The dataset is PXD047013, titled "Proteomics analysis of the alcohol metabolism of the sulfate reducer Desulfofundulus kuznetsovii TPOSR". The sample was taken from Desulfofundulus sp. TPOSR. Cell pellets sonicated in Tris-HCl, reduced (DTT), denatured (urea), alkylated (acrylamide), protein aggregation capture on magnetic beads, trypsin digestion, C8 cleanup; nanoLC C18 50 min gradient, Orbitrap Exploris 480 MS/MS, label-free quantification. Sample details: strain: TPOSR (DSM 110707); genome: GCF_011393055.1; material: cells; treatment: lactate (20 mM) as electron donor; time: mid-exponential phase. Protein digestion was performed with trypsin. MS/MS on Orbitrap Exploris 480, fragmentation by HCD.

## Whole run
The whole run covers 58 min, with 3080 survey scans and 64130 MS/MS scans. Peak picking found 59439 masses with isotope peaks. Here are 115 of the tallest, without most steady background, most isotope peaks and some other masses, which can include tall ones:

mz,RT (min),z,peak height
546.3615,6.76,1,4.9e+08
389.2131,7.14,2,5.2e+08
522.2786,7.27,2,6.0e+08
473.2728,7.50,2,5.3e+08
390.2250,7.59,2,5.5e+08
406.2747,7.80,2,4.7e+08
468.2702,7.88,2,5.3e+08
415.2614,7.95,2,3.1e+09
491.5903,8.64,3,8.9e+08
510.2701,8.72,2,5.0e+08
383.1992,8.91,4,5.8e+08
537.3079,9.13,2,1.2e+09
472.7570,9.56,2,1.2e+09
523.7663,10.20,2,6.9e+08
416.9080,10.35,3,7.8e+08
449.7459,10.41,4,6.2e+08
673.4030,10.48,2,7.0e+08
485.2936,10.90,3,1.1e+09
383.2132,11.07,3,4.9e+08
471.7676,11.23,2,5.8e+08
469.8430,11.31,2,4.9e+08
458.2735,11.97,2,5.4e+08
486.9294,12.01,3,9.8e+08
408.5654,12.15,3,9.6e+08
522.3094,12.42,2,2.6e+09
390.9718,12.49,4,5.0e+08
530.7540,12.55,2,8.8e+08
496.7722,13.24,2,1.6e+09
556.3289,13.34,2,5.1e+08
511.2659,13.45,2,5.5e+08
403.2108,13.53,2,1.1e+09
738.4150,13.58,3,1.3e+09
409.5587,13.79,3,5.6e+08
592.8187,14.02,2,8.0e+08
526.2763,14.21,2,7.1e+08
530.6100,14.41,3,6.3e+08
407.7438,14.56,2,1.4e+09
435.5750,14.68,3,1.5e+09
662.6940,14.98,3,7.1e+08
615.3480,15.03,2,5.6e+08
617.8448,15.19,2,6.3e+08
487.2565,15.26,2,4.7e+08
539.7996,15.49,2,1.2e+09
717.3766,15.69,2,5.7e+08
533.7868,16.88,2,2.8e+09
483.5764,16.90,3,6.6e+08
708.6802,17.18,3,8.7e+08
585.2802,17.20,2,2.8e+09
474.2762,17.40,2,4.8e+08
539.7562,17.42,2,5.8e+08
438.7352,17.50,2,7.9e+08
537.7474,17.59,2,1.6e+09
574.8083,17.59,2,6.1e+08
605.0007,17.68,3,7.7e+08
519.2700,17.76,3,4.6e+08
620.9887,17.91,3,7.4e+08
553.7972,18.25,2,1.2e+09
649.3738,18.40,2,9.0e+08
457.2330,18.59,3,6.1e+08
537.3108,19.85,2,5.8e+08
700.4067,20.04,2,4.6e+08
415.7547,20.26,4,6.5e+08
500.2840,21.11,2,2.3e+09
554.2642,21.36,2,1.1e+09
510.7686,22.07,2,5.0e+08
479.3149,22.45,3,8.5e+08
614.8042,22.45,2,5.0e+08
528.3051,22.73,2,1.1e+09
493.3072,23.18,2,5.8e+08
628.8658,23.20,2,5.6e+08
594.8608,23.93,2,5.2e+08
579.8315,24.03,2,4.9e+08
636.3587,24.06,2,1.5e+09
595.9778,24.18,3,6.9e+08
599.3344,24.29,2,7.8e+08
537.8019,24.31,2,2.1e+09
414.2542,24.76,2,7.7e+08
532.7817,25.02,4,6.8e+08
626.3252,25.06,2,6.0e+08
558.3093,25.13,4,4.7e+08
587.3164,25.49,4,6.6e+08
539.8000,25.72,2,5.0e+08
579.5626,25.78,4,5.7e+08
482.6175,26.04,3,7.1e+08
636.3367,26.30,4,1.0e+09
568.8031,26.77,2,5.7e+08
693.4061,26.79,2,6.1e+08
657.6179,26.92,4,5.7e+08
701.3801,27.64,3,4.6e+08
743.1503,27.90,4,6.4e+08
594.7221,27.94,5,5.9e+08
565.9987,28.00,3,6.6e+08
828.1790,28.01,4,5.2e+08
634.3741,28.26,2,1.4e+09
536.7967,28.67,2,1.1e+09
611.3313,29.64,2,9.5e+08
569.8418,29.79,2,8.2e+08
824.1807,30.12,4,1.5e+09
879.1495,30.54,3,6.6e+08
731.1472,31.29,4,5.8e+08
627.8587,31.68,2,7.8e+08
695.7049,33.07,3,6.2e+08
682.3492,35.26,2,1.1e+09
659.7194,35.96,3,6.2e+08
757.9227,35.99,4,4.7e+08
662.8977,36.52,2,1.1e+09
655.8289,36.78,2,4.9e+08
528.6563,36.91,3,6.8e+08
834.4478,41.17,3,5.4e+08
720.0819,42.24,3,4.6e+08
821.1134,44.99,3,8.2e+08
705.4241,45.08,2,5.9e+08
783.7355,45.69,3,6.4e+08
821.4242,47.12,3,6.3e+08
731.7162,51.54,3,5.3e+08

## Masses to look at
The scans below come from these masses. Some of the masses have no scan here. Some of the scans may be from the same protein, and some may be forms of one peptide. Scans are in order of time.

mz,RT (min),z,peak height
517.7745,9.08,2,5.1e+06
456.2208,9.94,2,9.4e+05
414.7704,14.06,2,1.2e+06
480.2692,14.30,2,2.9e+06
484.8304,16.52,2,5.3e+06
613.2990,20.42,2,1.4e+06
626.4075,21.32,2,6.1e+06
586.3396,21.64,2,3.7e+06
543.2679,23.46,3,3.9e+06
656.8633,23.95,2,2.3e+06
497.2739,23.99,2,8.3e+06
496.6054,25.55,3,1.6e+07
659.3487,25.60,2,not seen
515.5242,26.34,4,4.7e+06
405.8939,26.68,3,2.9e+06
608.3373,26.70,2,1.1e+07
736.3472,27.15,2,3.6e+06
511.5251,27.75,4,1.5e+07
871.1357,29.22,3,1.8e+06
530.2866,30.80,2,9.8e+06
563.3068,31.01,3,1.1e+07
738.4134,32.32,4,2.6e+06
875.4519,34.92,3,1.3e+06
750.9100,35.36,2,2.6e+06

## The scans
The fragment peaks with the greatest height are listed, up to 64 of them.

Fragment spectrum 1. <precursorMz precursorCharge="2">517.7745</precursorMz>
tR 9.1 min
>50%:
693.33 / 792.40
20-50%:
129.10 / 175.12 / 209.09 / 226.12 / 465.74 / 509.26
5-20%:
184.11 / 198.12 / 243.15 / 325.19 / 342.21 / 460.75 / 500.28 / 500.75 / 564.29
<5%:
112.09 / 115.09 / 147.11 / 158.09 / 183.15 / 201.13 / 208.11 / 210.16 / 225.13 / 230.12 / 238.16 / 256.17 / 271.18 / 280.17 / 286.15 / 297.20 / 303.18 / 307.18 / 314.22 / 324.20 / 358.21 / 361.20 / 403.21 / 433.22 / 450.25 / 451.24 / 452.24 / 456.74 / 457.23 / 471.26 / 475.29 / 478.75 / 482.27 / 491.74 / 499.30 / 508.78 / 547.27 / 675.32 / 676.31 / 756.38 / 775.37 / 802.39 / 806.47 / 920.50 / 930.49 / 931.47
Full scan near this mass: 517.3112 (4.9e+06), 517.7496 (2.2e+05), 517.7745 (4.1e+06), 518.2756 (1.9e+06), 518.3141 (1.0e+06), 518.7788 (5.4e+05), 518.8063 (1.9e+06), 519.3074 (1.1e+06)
Annotated peaks:
175.12	y1+
303.18	y2+
450.25	y3+
564.29	y4+
693.33	y5+
792.40	y6+
920.50	y7+
460.75	y7++
243.15	b2+
342.21	b3+
471.26	b4+
158.09	y1-NH3+
286.15	y2-NH3+
433.22	y3-NH3+
547.27	y4-NH3+
675.32	y5-H2O+
676.31	y5-NH3+
775.37	y6-NH3+
452.24	y7-NH3++
225.13	b2-H2O+
226.12	b2-NH3+
324.20	b3-H2O+
325.19	b3-NH3+
314.22	a3+
509.26	prec-NH3++
112.09	imm(R-NH3)
Rank 1: NKVENFQR
Probability: 0.99
Source protein: GTPase Der (der, A0A1M6HI65, Desulfofundulus thermosubterraneus)

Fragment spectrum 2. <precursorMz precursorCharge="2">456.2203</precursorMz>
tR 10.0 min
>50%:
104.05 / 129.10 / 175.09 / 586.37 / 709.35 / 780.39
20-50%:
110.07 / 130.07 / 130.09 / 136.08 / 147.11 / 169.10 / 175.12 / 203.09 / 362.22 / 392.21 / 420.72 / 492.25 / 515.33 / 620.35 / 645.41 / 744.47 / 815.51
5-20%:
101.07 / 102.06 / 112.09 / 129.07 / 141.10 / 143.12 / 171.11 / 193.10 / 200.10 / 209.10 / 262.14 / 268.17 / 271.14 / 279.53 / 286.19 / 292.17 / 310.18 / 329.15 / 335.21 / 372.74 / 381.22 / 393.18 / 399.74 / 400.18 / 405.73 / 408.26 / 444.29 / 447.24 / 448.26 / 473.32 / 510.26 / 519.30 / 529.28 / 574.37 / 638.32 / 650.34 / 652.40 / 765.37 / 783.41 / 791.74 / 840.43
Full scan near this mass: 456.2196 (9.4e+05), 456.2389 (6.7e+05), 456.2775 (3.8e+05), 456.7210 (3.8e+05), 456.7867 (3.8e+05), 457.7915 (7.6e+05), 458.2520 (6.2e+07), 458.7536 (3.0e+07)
Annotated peaks:
147.11	y1+
310.18	y2+
381.22	y3+
510.26	y4+
638.32	y5+
709.35	y6+
780.39	y7+
203.09	b2+
129.10	y1-H2O+
130.09	y1-NH3+
292.17	y2-H2O+
492.25	y4-H2O+
175.09	a2+
271.14	internal AAQ
329.15	internal AQE
400.18	internal AAQE
101.07	imm(Q)
102.06	imm(E)
104.05	imm(M)
136.08	imm(Y)
Rank 1: MAAQEAYK
Probability: 0.99
Source protein: Acetyl-CoA acyltransferase (SAMN02745219_02369, A0A1M6IMR6, Desulfofundulus thermosubterraneus)

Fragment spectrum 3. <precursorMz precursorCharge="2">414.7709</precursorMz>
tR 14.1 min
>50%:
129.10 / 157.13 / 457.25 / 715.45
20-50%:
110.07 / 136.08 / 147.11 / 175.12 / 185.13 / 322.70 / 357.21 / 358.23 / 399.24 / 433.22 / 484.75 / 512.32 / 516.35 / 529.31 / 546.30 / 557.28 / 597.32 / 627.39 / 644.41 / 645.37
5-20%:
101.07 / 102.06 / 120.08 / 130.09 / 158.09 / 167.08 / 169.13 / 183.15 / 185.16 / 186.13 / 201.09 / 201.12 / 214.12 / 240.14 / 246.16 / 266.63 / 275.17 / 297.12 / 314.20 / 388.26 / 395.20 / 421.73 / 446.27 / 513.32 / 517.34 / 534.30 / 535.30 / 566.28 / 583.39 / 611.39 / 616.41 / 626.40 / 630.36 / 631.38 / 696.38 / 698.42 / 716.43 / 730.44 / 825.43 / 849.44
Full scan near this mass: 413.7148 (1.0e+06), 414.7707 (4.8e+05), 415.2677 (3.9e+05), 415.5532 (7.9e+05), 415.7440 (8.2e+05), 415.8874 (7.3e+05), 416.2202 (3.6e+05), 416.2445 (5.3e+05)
Annotated peaks:
147.11	y1+
275.17	y3+
388.26	y4+
516.35	y5+
644.41	y6+
715.45	y7+
358.23	y7++
185.13	b2+
611.39	b6+
129.10	y1-H2O+
130.09	y1-NH3+
201.12	y2-NH3+
627.39	y6-NH3+
314.20	y6-NH3++
698.42	y7-NH3+
157.13	a2+
583.39	a6+
101.07	imm(Q)
Rank 1: LAQKLGAK
Probability: 0.99
Source protein: Uncharacterized conserved protein YacL, contains PIN and TRAM domains (SAMN02745219_01604, A0A1M6G2T1, Desulfofundulus thermosubterraneus)

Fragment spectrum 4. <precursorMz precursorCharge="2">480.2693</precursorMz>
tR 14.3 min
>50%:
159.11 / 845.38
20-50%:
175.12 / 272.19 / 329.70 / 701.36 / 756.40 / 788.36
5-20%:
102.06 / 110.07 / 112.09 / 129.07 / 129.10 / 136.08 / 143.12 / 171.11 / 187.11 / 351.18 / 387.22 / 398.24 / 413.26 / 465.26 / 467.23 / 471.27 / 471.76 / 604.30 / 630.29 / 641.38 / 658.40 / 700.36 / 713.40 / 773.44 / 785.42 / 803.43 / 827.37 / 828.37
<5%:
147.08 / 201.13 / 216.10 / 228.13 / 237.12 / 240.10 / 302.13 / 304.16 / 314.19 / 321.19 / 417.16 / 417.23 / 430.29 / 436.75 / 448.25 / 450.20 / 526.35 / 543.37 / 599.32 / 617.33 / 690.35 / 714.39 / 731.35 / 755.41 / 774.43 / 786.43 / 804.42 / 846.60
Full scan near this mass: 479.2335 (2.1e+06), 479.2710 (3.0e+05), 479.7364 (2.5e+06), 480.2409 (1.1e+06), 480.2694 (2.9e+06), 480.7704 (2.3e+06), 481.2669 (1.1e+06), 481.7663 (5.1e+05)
Annotated peaks:
175.12	y1+
430.29	y3+
543.37	y4+
272.19	y4++
658.40	y5+
329.70	y5++
773.44	y6+
387.22	y6++
436.75	y7++
187.11	b2+
302.13	b3+
417.16	b4+
785.42	b7+
314.19	y2-NH3+
413.26	y3-NH3+
526.35	y4-NH3+
641.38	y5-NH3+
321.19	y5-NH3++
756.40	y6-NH3+
159.11	a2+
471.27	prec-H2O++
471.76	prec-NH3++
112.09	imm(R-NH3)
Rank 1: SVDDLVRR
Probability: 0.99
Source protein: Stage 0 sporulation protein A homolog (SAMN02745219_00541, A0A1M6C007, Desulfofundulus thermosubterraneus)

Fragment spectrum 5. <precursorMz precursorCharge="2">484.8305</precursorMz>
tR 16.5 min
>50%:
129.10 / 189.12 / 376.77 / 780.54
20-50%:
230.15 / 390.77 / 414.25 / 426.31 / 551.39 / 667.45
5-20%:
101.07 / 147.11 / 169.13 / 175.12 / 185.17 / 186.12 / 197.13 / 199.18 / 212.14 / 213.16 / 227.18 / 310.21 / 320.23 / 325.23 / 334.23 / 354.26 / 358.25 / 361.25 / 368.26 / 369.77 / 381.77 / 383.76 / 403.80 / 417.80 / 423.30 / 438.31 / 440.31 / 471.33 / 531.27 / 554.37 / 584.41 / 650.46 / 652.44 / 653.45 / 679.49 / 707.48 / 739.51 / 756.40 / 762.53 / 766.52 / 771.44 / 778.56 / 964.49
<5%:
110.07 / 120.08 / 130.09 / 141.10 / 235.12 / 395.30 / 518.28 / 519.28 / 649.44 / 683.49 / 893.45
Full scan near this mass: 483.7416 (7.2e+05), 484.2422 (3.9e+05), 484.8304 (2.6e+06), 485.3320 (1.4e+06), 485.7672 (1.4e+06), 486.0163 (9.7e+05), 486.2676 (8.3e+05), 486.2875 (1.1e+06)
Annotated peaks:
189.12	y2+
739.51	y7+
230.15	b2+
358.25	b3+
554.37	b5+
667.45	b6+
334.23	b6++
780.54	b7+
390.77	b7++
440.31	b8++
212.14	b2-H2O+
649.44	b6-H2O+
325.23	b6-H2O++
762.53	b7-H2O+
381.77	b7-H2O++
310.21	internal PVL
423.30	internal PVLL
438.31	internal KPVL
Rank 1: TKKPVLLVA
Probability: 0.99
Source protein: GTPase Der (der, A0A1M6HI65, Desulfofundulus thermosubterraneus)

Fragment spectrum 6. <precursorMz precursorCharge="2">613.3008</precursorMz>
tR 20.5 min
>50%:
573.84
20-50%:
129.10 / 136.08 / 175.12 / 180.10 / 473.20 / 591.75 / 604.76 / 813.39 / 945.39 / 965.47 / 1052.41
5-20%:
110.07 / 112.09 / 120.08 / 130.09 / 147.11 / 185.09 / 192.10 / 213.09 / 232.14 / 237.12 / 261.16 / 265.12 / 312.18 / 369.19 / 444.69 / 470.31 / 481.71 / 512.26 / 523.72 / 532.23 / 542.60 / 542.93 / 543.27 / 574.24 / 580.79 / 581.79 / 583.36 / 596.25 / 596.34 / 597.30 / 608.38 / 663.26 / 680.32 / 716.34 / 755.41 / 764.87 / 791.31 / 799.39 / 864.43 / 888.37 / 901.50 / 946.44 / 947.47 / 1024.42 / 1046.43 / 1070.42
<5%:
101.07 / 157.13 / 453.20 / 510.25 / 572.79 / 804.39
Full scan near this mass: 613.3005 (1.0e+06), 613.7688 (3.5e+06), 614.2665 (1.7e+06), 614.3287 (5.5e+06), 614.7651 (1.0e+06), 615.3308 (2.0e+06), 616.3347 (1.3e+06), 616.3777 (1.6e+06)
Annotated peaks:
147.11	y1+
261.16	y2+
864.43	y7+
965.47	y8+
129.10	y1-H2O+
130.09	y1-NH3+
947.47	y8-H2O+
120.08	imm(F)
Rank 1: IM(+15.99)TNDFNLNK
Probability: 0.90
Source protein: Uncharacterized conserved protein YacL, contains PIN and TRAM domains (SAMN02745219_01604, A0A1M6G2T1, Desulfofundulus thermosubterraneus)

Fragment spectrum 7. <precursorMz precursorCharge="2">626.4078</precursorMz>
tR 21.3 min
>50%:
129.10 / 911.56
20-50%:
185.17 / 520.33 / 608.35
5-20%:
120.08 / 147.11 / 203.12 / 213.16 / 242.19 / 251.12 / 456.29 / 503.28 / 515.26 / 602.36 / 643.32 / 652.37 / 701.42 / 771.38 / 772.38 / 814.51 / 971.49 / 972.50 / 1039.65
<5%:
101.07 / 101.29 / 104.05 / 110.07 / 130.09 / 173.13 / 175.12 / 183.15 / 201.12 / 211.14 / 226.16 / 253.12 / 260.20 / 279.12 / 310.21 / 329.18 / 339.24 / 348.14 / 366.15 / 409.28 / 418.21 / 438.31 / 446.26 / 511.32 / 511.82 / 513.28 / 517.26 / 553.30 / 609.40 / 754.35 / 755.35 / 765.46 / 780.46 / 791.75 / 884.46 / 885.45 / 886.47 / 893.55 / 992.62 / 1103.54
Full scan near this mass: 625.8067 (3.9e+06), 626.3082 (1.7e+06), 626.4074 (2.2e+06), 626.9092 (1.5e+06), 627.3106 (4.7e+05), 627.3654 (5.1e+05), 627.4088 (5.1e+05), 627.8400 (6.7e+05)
Annotated peaks:
503.28	y4+
602.36	y5+
701.42	y6+
814.51	y7+
226.16	b2+
438.31	b4+
Rank 1: KPVLLVVNKIE
Probability: 0.80
Source protein: a variant or close relative of GTPase Der (der, A0A1M6HI65, Desulfofundulus thermosubterraneus), if the peptide is right

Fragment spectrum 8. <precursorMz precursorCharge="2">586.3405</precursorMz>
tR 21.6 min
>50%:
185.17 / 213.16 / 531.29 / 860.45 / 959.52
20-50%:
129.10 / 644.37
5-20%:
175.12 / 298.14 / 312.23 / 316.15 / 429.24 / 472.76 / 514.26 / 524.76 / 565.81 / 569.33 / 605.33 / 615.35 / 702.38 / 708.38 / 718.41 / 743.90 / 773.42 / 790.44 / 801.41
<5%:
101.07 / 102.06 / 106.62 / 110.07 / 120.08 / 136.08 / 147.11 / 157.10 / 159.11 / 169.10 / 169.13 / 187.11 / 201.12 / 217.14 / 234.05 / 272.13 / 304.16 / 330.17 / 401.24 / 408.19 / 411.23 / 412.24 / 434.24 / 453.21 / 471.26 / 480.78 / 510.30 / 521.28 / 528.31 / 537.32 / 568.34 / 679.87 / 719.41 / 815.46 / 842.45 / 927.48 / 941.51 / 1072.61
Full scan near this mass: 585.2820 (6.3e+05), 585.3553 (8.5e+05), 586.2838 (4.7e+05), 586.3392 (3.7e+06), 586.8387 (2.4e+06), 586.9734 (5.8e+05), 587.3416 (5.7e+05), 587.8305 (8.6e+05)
Annotated peaks:
175.12	y1+
434.24	y4+
531.29	y5+
644.37	y6+
773.42	y7+
860.45	y8+
959.52	y9+
1072.61	y10+
213.16	b2+
312.23	b3+
528.31	b5+
514.26	y5-NH3+
941.51	y9-H2O+
471.26	y9-H2O++
510.30	b5-H2O+
185.17	a2+
159.11	internal VS-CO
169.10	internal VS-H2O
187.11	internal VS
298.14	internal VSE-H2O
316.15	internal VSE
330.17	internal SEI
429.24	internal IVSE
102.06	imm(E)
Rank 1: VIVSEIPGTTR
Probability: 0.99
Source protein: GTPase Der (der, A0A1M6HI65, Desulfofundulus thermosubterraneus)

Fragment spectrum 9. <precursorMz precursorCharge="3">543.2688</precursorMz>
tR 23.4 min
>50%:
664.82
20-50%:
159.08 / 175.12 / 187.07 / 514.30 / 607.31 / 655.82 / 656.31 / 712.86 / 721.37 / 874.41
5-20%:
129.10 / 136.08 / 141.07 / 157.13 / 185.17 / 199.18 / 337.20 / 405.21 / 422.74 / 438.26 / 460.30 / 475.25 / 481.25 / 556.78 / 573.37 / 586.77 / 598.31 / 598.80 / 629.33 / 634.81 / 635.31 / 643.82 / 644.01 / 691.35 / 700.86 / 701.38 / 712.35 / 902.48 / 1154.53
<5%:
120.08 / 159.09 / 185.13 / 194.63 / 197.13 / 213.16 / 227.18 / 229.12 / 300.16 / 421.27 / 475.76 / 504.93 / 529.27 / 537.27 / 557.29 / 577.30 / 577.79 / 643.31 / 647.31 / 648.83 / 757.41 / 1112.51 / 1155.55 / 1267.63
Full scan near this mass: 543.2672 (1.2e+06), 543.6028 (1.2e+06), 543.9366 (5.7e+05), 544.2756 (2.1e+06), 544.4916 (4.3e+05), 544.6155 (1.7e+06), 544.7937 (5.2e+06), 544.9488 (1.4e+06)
Annotated peaks:
175.12	y1+
194.63	y3++
337.20	y5++
475.25	y7++
556.78	y8++
607.31	y9++
664.82	y10++
721.37	y11++
481.25	y11+++
187.07	b2+
300.16	b3+
598.31	y9-H2O++
598.80	y9-NH3++
655.82	y10-H2O++
656.31	y10-NH3++
712.35	y11-H2O++
712.86	y11-NH3++
159.08	a2+
537.27	prec-H2O+++
157.13	internal AI-CO
185.13	internal AI
229.12	internal ID
120.08	imm(F)
136.08	imm(Y)
Rank 1: DAIDTYFEREGRR
Probability: 0.99
Source protein: GTPase Der (der, A0A1M6HI65, Desulfofundulus thermosubterraneus)

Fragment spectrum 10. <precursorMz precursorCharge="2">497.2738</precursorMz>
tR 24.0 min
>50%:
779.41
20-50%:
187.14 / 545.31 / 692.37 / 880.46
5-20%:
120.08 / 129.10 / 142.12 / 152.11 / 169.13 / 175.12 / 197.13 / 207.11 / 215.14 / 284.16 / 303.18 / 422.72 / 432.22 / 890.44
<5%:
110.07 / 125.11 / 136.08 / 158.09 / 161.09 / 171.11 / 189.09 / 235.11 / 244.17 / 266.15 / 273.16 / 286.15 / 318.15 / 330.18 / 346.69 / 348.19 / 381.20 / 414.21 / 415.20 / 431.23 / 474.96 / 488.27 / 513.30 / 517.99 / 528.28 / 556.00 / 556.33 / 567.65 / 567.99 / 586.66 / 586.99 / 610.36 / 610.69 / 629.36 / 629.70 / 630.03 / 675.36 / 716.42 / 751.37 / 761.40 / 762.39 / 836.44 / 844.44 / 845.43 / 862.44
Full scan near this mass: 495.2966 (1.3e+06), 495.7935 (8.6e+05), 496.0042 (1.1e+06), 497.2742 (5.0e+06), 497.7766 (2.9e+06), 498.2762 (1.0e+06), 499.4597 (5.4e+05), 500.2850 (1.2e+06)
Annotated peaks:
175.12	y1+
303.18	y2+
432.22	y3+
545.31	y4+
273.16	y4++
692.37	y5+
346.69	y5++
779.41	y6+
880.46	y7+
215.14	b2+
158.09	y1-NH3+
286.15	y2-NH3+
414.21	y3-H2O+
415.20	y3-NH3+
528.28	y4-NH3+
761.40	y6-H2O+
381.20	y6-H2O++
862.44	y7-H2O+
197.13	b2-H2O+
284.16	b3-H2O+
431.23	b4-H2O+
187.14	a2+
488.27	prec-H2O++
161.09	internal TS-CO
189.09	internal TS
207.11	internal SF-CO
235.11	internal SF
330.18	internal SFL-H2O
348.19	internal SFL
120.08	imm(F)
Rank 1: LTSFLEQR
Probability: 0.99
Source protein: Uncharacterized conserved protein YacL, contains PIN and TRAM domains (SAMN02745219_01604, A0A1M6G2T1, Desulfofundulus thermosubterraneus)

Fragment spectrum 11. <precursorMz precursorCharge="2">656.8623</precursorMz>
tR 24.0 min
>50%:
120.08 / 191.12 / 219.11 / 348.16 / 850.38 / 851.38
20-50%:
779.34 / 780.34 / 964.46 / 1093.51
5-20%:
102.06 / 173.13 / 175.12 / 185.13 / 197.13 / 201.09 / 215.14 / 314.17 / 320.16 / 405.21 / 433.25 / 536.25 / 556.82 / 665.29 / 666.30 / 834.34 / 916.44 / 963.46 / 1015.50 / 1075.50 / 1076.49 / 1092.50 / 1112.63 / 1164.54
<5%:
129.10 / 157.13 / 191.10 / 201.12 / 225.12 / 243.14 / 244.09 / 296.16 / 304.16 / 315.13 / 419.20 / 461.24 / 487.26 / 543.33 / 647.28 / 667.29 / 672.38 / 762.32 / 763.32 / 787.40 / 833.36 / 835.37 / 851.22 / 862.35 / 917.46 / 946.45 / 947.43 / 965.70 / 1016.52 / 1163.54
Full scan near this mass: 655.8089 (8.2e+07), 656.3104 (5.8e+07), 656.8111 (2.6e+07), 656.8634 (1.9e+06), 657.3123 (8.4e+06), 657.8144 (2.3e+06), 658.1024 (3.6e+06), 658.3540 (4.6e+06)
Annotated peaks:
175.12	y1+
543.33	y5+
672.38	y6+
787.40	y7+
916.44	y8+
1015.50	y9+
185.13	b2+
157.13	a2+
102.06	imm(E)
Rank 1: IAIVEDEPGITR
Probability: 0.90
Source protein: GTPase Der (der, A0A1M6HI65, Desulfofundulus thermosubterraneus)
Likely also present: FAEIANEMTER, charge 2, m/z 655.81; its peaks: b2+ 219.11, y2+ 304.16, b3+ 348.16, y3+ 405.21, b4+ 461.24, y4+ 536.25, y5+ 665.29, y6+ 779.34, y7+ 850.38, y8+ 963.46, y9+ 1092.50, y10+ 1163.54

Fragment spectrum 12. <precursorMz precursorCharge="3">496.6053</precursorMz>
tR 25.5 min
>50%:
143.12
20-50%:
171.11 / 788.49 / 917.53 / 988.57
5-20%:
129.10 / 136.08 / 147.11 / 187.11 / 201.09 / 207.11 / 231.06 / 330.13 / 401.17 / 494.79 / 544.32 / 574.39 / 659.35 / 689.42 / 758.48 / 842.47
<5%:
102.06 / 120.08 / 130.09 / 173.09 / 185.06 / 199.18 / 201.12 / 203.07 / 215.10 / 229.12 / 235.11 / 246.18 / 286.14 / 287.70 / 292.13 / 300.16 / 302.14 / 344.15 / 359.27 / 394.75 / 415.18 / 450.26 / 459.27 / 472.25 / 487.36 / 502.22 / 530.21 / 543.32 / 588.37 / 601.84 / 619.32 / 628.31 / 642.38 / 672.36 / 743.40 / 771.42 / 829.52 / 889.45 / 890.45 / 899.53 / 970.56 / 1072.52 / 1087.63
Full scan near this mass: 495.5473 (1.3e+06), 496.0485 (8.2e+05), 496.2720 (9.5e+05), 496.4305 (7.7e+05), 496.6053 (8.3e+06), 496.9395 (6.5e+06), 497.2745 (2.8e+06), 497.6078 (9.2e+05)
Annotated peaks:
147.11	y1+
246.18	y2+
359.27	y3+
487.36	y4+
574.39	y5+
287.70	y5++
689.42	y6+
788.49	y7+
394.75	y7++
917.53	y8+
459.27	y8++
988.57	y9+
494.79	y9++
1087.63	y10+
544.32	y10++
601.84	y11++
659.35	y12++
171.11	b2+
286.14	b3+
401.17	b4+
129.10	y1-H2O+
130.09	y1-NH3+
450.26	y8-H2O++
970.56	y9-H2O+
143.12	a2+
173.09	internal AE-CO
185.06	internal DS-H2O
187.11	internal DV-CO
201.09	internal AE
201.12	internal LD-CO
203.07	internal DS
215.10	internal DV
229.12	internal LD
231.06	internal DD
300.16	internal VAE
302.14	internal VDS
330.13	internal DDV
344.15	internal LDD
415.18	internal DVAE
102.06	imm(E)
Rank 1: GLDDVAEVDSKLVK
Probability: 0.99
Source protein: Uncharacterized conserved protein YacL, contains PIN and TRAM domains (SAMN02745219_01604, A0A1M6G2T1, Desulfofundulus thermosubterraneus)
Likely also present: YAGISAVLAK, charge 2, m/z 496.79; its peaks: b2+ 235.11, b3+ 292.13, y6+ 588.37, y8+ 758.48, y9+ 829.52

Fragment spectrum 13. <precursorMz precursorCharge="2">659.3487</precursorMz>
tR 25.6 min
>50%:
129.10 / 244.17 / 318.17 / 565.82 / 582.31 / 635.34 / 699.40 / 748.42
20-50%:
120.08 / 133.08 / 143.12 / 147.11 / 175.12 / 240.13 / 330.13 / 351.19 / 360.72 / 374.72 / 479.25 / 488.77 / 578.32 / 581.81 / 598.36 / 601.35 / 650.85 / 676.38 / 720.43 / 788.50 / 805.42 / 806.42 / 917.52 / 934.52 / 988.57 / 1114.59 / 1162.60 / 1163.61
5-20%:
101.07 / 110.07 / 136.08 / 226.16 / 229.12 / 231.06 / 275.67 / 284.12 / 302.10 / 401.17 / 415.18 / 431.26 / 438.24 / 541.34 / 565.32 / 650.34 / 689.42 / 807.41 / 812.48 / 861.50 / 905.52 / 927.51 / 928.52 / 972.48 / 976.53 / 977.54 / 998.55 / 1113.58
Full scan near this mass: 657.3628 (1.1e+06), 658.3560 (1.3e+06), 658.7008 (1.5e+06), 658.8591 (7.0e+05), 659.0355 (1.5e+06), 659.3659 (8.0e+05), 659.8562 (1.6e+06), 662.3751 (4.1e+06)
Against scan 12, this peptide measures about 170.11 Da lighter. The peaks in common include scan 12's y1+, y6+, y7+ and y9+. Shifted by that mass: scan 12's b4+ to 231.06 (b2+ here).
Annotated peaks:
147.11	y1+
689.42	y6+
788.50	y7+
988.57	y9+
231.06	b2+
330.13	b3+
401.17	b4+
129.10	y1-H2O+
650.34	prec-H2O++
650.85	prec-H2O++ isotope
Rank 1: DDVAEVDSKLVK
Probability: 0.80
Source protein: Uncharacterized conserved protein YacL, contains PIN and TRAM domains (SAMN02745219_01604, A0A1M6G2T1, Desulfofundulus thermosubterraneus), if the peptide is right

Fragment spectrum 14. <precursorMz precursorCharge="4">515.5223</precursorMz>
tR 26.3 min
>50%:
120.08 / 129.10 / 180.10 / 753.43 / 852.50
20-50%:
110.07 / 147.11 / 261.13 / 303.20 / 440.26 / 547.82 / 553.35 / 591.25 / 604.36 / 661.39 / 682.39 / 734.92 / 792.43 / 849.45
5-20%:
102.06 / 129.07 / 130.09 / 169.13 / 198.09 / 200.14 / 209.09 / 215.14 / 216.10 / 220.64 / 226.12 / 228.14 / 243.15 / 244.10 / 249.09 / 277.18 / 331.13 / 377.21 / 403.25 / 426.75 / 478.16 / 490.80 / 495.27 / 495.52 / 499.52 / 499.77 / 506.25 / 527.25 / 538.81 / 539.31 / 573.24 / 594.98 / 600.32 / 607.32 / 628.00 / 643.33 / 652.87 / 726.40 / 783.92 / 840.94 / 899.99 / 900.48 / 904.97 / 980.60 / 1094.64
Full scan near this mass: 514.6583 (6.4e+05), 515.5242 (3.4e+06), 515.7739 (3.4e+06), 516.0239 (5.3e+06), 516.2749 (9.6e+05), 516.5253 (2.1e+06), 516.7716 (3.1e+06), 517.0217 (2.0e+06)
Annotated peaks:
147.11	y1+
303.20	y3+
440.26	y4+
220.64	y4++
553.35	y5+
277.18	y5++
682.39	y6+
228.14	y6+++
753.43	y7+
377.21	y7++
852.50	y8+
426.75	y8++
980.60	y9+
490.80	y9++
1094.64	y10+
547.82	y10++
604.36	y11++
403.25	y11+++
661.39	y12++
734.92	y13++
792.43	y14++
849.45	y15++
899.99	y16++
600.32	y16+++
261.13	b2+
591.25	b5+
129.10	y1-H2O+
130.09	y1-NH3+
538.81	y10-H2O++
539.31	y10-NH3++
652.87	y12-NH3++
726.40	y13-NH3++
783.92	y14-NH3++
840.94	y15-NH3++
527.25	b5-CH4SO+
573.24	b5-H2O+
499.52	prec-CH4SO++++
198.09	internal TN-H2O
216.10	internal TN
243.15	internal NK
249.09	internal M(+15.99)T
331.13	internal TND
478.16	internal M(+15.99)TND
102.06	imm(E)
110.07	imm(H)
120.08	imm(F)
499.77	prec-CH4SO++++ isotope
Rank 1: IM(+15.99)TNDFNLNKVAELHGVK
Probability: 0.99
Source protein: Uncharacterized conserved protein YacL, contains PIN and TRAM domains (SAMN02745219_01604, A0A1M6G2T1, Desulfofundulus thermosubterraneus)

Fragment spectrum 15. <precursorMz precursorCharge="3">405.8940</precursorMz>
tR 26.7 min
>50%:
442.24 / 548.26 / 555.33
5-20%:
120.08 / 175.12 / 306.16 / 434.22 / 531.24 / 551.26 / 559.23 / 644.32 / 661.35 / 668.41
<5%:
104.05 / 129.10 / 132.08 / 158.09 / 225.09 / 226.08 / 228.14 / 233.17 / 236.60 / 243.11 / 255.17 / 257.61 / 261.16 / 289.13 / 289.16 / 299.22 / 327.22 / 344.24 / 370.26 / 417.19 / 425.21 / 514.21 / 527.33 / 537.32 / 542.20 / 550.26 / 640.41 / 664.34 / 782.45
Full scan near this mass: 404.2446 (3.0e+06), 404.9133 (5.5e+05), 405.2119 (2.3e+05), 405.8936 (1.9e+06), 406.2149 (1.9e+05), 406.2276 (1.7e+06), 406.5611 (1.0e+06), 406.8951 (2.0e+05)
Annotated peaks:
175.12	y1+
306.16	y2+
434.22	y3+
548.26	y4+
661.35	y5+
327.22	b3+
442.24	b4+
555.33	b5+
668.41	b6+
782.45	b7+
158.09	y1-NH3+
417.19	y3-NH3+
531.24	y4-NH3+
644.32	y5-NH3+
425.21	b4-NH3+
537.32	b5-H2O+
299.22	a3+
527.33	a5+
640.41	a6+
228.14	internal LN
243.11	internal NQ
104.05	imm(M)
Rank 1: RGLDILNQMR
Probability: 0.99
Source protein: Uncharacterized conserved protein YacL, contains PIN and TRAM domains (SAMN02745219_01604, A0A1M6G2T1, Desulfofundulus thermosubterraneus)

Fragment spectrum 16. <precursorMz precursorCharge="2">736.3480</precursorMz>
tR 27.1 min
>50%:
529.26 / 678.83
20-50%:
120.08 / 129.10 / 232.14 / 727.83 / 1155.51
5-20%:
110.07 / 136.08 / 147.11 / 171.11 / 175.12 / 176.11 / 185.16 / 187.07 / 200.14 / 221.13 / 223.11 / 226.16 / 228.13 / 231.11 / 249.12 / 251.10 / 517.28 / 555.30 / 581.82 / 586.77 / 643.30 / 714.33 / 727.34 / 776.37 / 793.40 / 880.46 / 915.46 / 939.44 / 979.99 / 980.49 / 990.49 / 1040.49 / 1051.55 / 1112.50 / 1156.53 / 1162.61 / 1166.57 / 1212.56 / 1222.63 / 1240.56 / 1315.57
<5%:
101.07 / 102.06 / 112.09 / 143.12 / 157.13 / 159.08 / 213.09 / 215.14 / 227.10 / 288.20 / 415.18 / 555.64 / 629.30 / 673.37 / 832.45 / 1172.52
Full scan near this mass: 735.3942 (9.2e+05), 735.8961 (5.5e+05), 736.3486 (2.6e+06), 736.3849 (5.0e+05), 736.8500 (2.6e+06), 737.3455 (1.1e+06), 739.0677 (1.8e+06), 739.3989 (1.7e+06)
Against scan 9, this peptide measures about 156.10 Da lighter. The peaks in common include that scan's b2+ and y1+. Moved by the same mass, divided by the ion's charge: scan 9's y9++ to 529.26 (y8++ here), y10++ to 586.77 (y9++ here), y11++ to 643.30 (y10++ here).
Annotated peaks:
175.12	y1+
232.14	y2+
517.28	y4+
793.40	y6+
529.26	y8++
1172.52	y9+
586.77	y9++
643.30	y10++
678.83	y11++
187.07	b2+
415.18	b4+
1240.56	b10+
629.30	y5-NH3+
776.37	y6-NH3+
939.44	y7-NH3+
1040.49	y8-NH3+
1155.51	y9-NH3+
159.08	a2+
727.34	prec-H2O++
727.83	prec-NH3++
102.06	imm(E)
112.09	imm(R-NH3)
120.08	imm(F)
136.08	imm(Y)
Rank 1: DAIDTYFEREGR
Probability: 0.99
Source protein: GTPase Der (der, A0A1M6HI65, Desulfofundulus thermosubterraneus)

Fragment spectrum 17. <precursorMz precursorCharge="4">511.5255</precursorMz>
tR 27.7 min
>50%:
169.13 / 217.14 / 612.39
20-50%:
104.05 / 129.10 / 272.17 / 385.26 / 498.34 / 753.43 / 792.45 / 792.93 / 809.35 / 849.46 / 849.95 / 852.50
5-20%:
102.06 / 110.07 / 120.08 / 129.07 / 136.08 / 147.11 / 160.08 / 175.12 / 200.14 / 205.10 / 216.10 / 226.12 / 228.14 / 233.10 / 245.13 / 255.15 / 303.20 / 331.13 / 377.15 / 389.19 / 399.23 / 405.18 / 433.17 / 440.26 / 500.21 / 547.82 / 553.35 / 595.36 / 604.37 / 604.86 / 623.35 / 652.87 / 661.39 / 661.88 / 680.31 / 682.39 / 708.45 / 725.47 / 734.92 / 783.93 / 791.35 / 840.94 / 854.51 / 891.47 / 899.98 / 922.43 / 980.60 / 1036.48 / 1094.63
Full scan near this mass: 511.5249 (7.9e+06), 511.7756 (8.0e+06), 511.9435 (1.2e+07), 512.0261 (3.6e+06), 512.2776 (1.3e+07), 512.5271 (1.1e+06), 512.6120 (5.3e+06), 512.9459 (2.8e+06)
Relative to scan 14, this peptide measures about 15.99 Da lighter. Shared peaks include scan 14's y9+, y10+, y10++, y11++, y12++, y13++, y15++ and y16++. Moved by the same mass: scan 14's b2+ to 245.13.
Annotated peaks:
147.11	y1+
303.20	y3+
440.26	y4+
553.35	y5+
682.39	y6+
228.14	y6+++
753.43	y7+
852.50	y8+
980.60	y9+
1094.63	y10+
547.82	y10++
604.37	y11++
661.39	y12++
734.92	y13++
849.46	y15++
899.98	y16++
245.13	b2+
129.10	y1-H2O+
595.36	y11-H2O++
652.87	y12-NH3++
783.93	y14-NH3++
840.94	y15-NH3++
891.47	y16-NH3++
217.14	a2+
331.13	internal TND
377.15	internal NDF
102.06	imm(E)
104.05	imm(M)
110.07	imm(H)
120.08	imm(F)
849.95	y15++ isotope
Rank 1: IMTNDFNLNKVAELHGVK
Probability: 0.99
Source protein: Uncharacterized conserved protein YacL, contains PIN and TRAM domains (SAMN02745219_01604, A0A1M6G2T1, Desulfofundulus thermosubterraneus)

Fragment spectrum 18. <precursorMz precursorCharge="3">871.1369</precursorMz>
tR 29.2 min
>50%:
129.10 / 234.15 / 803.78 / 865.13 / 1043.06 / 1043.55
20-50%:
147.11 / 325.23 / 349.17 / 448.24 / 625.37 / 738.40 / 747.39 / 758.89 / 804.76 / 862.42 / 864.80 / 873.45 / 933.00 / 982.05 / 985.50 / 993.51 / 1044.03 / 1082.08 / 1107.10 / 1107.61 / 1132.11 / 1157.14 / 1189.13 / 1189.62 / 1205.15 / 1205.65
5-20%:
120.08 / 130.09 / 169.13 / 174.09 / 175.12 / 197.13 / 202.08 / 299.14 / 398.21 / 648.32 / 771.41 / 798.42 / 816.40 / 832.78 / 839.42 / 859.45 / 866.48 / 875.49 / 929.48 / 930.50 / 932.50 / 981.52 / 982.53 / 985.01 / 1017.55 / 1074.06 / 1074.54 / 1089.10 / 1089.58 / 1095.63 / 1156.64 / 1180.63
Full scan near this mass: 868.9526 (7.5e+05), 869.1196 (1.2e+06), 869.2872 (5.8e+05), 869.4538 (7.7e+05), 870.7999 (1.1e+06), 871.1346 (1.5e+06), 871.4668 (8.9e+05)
Annotated peaks:
147.11	y1+
234.15	y2+
349.17	y3+
448.24	y4+
648.32	y6+
747.39	y7+
862.42	y8+
758.89	y14++
816.40	y15++
929.48	y17++
993.51	y18++
1043.06	y19++
1107.10	y20++
1156.64	y21++
1205.15	y22++
803.78	y22+++
832.78	y23+++
202.08	b2+
299.14	b3+
398.21	b4+
625.37	b6+
932.50	b17++
982.05	b18++
1017.55	b19++
1082.08	b20++
1189.13	b22++
129.10	y1-H2O+
130.09	y1-NH3+
985.01	y18-NH3++
866.48	b16-NH3++
1180.63	b22-NH3++
174.09	a2+
864.80	prec-H2O+++
865.13	prec-NH3+++
169.13	internal PV-CO
197.13	internal PV
325.23	internal PVK
933.00	b17++ isotope
985.50	y18-NH3++ isotope
1107.61	y20++ isotope
1157.14	y21++ isotope
1205.65	y22++ isotope
Rank 1: NSPVKVQIIDNVRGLDDVAEVDSK selected as M+1
Probability: 0.99
Source protein: Uncharacterized conserved protein YacL, contains PIN and TRAM domains (SAMN02745219_01604, A0A1M6G2T1, Desulfofundulus thermosubterraneus)

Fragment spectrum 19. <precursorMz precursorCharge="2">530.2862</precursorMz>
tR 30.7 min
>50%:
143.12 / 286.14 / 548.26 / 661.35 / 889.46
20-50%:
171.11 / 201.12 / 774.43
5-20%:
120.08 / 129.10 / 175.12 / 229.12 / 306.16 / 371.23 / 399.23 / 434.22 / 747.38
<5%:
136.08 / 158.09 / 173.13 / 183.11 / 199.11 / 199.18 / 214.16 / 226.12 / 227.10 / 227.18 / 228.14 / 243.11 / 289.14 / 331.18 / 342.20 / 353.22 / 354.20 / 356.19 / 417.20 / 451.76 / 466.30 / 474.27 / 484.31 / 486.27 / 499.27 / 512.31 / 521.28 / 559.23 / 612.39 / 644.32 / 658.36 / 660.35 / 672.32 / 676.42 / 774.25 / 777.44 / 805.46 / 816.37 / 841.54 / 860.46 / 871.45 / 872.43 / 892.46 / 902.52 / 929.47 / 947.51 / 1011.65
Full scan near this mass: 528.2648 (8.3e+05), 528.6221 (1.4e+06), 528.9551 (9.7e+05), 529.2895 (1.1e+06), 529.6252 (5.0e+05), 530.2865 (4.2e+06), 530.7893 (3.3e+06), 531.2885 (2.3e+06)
Against scan 15, this peptide measures about 156.10 Da lighter. Recurring here: that scan's y1+, y2+, y3+, y4+ and y5+. Moved by the same mass: that scan's b3+ to 171.11 (b2+ here), b4+ to 286.14 (b3+ here), b5+ to 399.23 (b4+ here), b6+ to 512.31 (b5+ here).
Annotated peaks:
175.12	y1+
306.16	y2+
434.22	y3+
548.26	y4+
661.35	y5+
331.18	y5++
774.43	y6+
889.46	y7+
171.11	b2+
286.14	b3+
399.23	b4+
512.31	b5+
158.09	y1-NH3+
289.14	y2-NH3+
644.32	y5-NH3+
871.45	y7-H2O+
872.43	y7-NH3+
143.12	a2+
371.23	a4+
484.31	a5+
521.28	prec-H2O++
199.18	internal IL-CO
201.12	internal LD-CO
227.18	internal IL
228.14	internal LN
229.12	internal LD
243.11	internal NQ
342.20	internal LDI
356.19	internal LNQ
Rank 1: GLDILNQMR
Probability: 0.99
Source protein: Uncharacterized conserved protein YacL, contains PIN and TRAM domains (SAMN02745219_01604, A0A1M6G2T1, Desulfofundulus thermosubterraneus)

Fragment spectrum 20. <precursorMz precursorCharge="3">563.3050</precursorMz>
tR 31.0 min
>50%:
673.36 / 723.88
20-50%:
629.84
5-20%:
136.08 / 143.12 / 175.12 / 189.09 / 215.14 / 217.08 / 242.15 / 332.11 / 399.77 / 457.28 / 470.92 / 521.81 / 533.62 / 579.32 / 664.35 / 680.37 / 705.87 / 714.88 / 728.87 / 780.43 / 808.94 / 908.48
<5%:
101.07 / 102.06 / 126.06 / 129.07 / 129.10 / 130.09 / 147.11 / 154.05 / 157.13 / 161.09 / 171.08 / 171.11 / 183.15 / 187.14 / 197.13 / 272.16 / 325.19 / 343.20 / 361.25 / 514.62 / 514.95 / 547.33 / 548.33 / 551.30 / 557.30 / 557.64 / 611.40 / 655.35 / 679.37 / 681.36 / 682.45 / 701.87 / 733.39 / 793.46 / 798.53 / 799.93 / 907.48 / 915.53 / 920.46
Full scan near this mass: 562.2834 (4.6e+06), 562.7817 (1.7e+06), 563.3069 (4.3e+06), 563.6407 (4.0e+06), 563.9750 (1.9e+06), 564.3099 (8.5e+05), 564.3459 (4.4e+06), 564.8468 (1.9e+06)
Annotated peaks:
175.12	y1+
798.53	y7+
399.77	y7++
457.28	y8++
521.81	y9++
579.32	y10++
629.84	y11++
673.36	y12++
723.88	y13++
780.43	y14++
808.94	y15++
129.07	b2+
242.15	b3+
343.20	b4+
611.40	y5-NH3+
664.35	y12-H2O++
714.88	y13-H2O++
799.93	y15-H2O++
325.19	b4-H2O+
101.07	a2+
557.30	prec-H2O+++
557.64	prec-NH3+++
143.12	internal GL-CO
161.09	internal TS-CO
171.08	internal TS-H2O
171.11	internal GL
187.14	internal LT-CO
189.09	internal TS
197.13	internal LT-H2O
215.14	internal LT
217.08	internal TD
272.16	internal GLT
102.06	imm(E)
Rank 1: AGLTSTDEDVAALLRR
Probability: 0.99
Source protein: GTPase Der (der, A0A1M6HI65, Desulfofundulus thermosubterraneus)

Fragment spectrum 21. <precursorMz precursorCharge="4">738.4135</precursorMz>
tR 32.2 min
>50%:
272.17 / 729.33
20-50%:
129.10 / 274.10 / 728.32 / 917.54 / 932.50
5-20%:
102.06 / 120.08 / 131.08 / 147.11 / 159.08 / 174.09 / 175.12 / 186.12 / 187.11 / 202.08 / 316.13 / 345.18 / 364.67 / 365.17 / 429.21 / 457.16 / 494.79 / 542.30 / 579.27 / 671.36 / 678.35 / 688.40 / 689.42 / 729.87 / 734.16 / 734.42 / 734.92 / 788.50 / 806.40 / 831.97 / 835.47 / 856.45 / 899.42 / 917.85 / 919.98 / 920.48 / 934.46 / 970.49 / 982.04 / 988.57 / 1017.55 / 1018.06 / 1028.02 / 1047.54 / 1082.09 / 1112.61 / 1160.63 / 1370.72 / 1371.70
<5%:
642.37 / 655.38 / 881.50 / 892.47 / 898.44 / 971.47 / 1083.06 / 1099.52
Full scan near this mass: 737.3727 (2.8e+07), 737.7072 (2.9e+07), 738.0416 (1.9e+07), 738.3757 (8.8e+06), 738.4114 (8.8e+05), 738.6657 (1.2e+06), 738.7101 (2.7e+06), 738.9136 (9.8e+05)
Compared with scan 12, this peptide measures about 1462.83 Da heavier. Recurring here: that scan's y1+, y6+, y7+, y8+, y9+ and y9++.
Annotated peaks:
147.11	y1+
689.42	y6+
788.50	y7+
917.54	y8+
988.57	y9+
494.79	y9++
202.08	b2+
932.50	b17++
982.04	b18++
1017.55	b19++
1082.09	b20++
129.10	y1-H2O+
174.09	a2+
734.16	prec-NH3++++
102.06	imm(E)
734.42	prec-NH3++++ isotope
1018.06	b19++ isotope
Rank 1: NSPVKVQIIDNVRGLDDVAEVDSKLVK
Probability: 0.90
Source protein: Uncharacterized conserved protein YacL, contains PIN and TRAM domains (SAMN02745219_01604, A0A1M6G2T1, Desulfofundulus thermosubterraneus)

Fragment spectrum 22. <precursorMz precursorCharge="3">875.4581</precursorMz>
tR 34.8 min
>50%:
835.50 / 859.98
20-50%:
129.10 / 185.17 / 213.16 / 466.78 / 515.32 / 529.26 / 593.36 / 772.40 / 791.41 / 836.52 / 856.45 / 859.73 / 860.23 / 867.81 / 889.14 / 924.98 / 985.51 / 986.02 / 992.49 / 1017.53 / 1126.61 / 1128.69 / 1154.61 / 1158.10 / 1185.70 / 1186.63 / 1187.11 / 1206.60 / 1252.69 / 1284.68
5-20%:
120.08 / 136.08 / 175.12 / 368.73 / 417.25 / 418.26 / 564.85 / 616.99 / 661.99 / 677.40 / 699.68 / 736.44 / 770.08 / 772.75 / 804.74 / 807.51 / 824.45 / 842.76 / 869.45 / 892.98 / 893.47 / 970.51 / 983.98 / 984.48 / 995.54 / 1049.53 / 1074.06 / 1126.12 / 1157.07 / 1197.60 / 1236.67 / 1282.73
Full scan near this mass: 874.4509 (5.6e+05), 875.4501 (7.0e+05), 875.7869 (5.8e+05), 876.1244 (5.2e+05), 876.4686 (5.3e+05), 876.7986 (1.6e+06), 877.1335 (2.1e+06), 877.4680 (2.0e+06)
Annotated peaks:
175.12	y1+
529.26	y8++
992.49	y17++
1157.07	y20++
1206.60	y21++
804.74	y21+++
213.16	b2+
983.98	y17-NH3++
1197.60	y21-H2O++
185.17	a2+
869.45	prec-H2O+++
120.08	imm(F)
136.08	imm(Y)
984.48	y17-NH3++ isotope
Rank 1: VIVSEIPGTTRDAIDTYFEREGR
Probability: 0.60
Source protein: GTPase Der (der, A0A1M6HI65, Desulfofundulus thermosubterraneus), if the peptide is right

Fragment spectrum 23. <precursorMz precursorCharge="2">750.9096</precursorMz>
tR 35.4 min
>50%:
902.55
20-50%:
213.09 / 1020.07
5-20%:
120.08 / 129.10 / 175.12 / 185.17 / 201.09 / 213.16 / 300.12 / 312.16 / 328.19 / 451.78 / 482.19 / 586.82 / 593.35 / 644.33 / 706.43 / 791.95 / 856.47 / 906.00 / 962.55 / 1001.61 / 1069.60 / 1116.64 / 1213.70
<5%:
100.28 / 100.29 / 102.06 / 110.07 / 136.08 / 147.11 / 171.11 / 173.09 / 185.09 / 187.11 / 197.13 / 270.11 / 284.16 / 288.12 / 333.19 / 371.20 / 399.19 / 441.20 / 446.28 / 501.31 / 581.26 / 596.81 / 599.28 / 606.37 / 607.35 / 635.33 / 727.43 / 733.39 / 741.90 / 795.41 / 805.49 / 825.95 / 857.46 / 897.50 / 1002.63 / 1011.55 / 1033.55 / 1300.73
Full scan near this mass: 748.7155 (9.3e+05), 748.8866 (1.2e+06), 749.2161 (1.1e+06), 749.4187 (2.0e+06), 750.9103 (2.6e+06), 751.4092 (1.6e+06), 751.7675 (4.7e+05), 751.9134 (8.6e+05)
Annotated peaks:
175.12	y1+
333.19	y3+
446.28	y4+
593.35	y5+
706.43	y6+
805.49	y7+
902.55	y8+
451.78	y8++
1001.61	y9+
501.31	y9++
1116.64	y10+
1213.70	y11+
607.35	y11++
1300.73	y12+
201.09	b2+
288.12	b3+
599.28	b6+
270.11	b3-H2O+
482.19	b5-H2O+
581.26	b6-H2O+
102.06	a1+
173.09	a2+
741.90	prec-H2O++
185.09	internal SP
185.17	internal VI-CO
197.13	internal VP
213.09	internal PN(+0.98)
213.16	internal VI
300.12	internal SPN(+0.98)
312.16	internal PN(+0.98)V
399.19	internal SPN(+0.98)V
120.08	imm(F)
Rank 1: EASPN(+0.98)VPVIFISAR
Probability: 0.99
Source protein: Stage 0 sporulation protein A homolog (SAMN02745219_00541, A0A1M6C007, Desulfofundulus thermosubterraneus)

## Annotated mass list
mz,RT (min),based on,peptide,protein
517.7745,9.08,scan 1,NKVENFQR,der
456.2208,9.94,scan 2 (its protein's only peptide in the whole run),MAAQEAYK,Acetyl-CoA acyltransferase (A0A1M6IMR6) (rests on one peptide)
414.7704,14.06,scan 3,LAQKLGAK,"Uncharacterized conserved protein YacL, contains PIN and TRAM domains (A0A1M6G2T1)"
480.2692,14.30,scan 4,SVDDLVRR,Stage 0 sporulation protein A homolog (A0A1M6C007)
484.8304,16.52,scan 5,TKKPVLLVA,der
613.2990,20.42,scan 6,IM(+15.99)TNDFNLNK,"Uncharacterized conserved protein YacL, contains PIN and TRAM domains (A0A1M6G2T1)"
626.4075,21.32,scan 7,KPVLLVVNKIE (uncertain),"a variant or close relative of der, if the peptide is right"
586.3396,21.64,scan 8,VIVSEIPGTTR,der
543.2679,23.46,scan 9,DAIDTYFEREGRR,der
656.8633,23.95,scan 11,IAIVEDEPGITR,der
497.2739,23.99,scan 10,LTSFLEQR,"Uncharacterized conserved protein YacL, contains PIN and TRAM domains (A0A1M6G2T1)"
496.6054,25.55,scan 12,GLDDVAEVDSKLVK,"Uncharacterized conserved protein YacL, contains PIN and TRAM domains (A0A1M6G2T1)"
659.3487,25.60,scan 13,DDVAEVDSKLVK (uncertain),"Uncharacterized conserved protein YacL, contains PIN and TRAM domains (A0A1M6G2T1), if the peptide is right"
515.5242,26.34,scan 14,IM(+15.99)TNDFNLNKVAELHGVK,"Uncharacterized conserved protein YacL, contains PIN and TRAM domains (A0A1M6G2T1)"
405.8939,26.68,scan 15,RGLDILNQMR,"Uncharacterized conserved protein YacL, contains PIN and TRAM domains (A0A1M6G2T1)"
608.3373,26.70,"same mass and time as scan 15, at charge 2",RGLDILNQMR,"Uncharacterized conserved protein YacL, contains PIN and TRAM domains (A0A1M6G2T1)"
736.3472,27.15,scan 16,DAIDTYFEREGR,der
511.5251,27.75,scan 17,IMTNDFNLNKVAELHGVK,"Uncharacterized conserved protein YacL, contains PIN and TRAM domains (A0A1M6G2T1)"
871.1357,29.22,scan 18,NSPVKVQIIDNVRGLDDVAEVDSK selected as M+1,"Uncharacterized conserved protein YacL, contains PIN and TRAM domains (A0A1M6G2T1)"
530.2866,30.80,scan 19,GLDILNQMR,"Uncharacterized conserved protein YacL, contains PIN and TRAM domains (A0A1M6G2T1)"
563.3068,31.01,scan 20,AGLTSTDEDVAALLRR,der
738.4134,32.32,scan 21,NSPVKVQIIDNVRGLDDVAEVDSKLVK,"Uncharacterized conserved protein YacL, contains PIN and TRAM domains (A0A1M6G2T1)"
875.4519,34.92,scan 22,VIVSEIPGTTRDAIDTYFEREGR (uncertain),"der, if the peptide is right"
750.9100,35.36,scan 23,EASPN(+0.98)VPVIFISAR,Stage 0 sporulation protein A homolog (A0A1M6C007)

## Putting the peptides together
- Scans 1, 5, 8, 9, 11, 16 and 20: 7 peptides of GTPase Der (der, A0A1M6HI65, Desulfofundulus thermosubterraneus). These scans cover residues 28-39, 95-127 and 202-225 of its 437 residues. Scans 7 and 22 may belong here too.
- Scans 3, 6, 10, 12, 14, 15, 17, 18, 19 and 21: 9 peptides of Uncharacterized conserved protein YacL, contains PIN and TRAM domains (SAMN02745219_01604, A0A1M6G2T1, Desulfofundulus thermosubterraneus). These scans cover residues 70-77, 218-227 and 229-281 of its 379 residues. Scan 13 may belong here too.
- Scans 4 and 23: 2 peptides of Stage 0 sporulation protein A homolog (SAMN02745219_00541, A0A1M6C007, Desulfofundulus thermosubterraneus). These scans cover residues 68-81 and 191-198 of its 220 residues.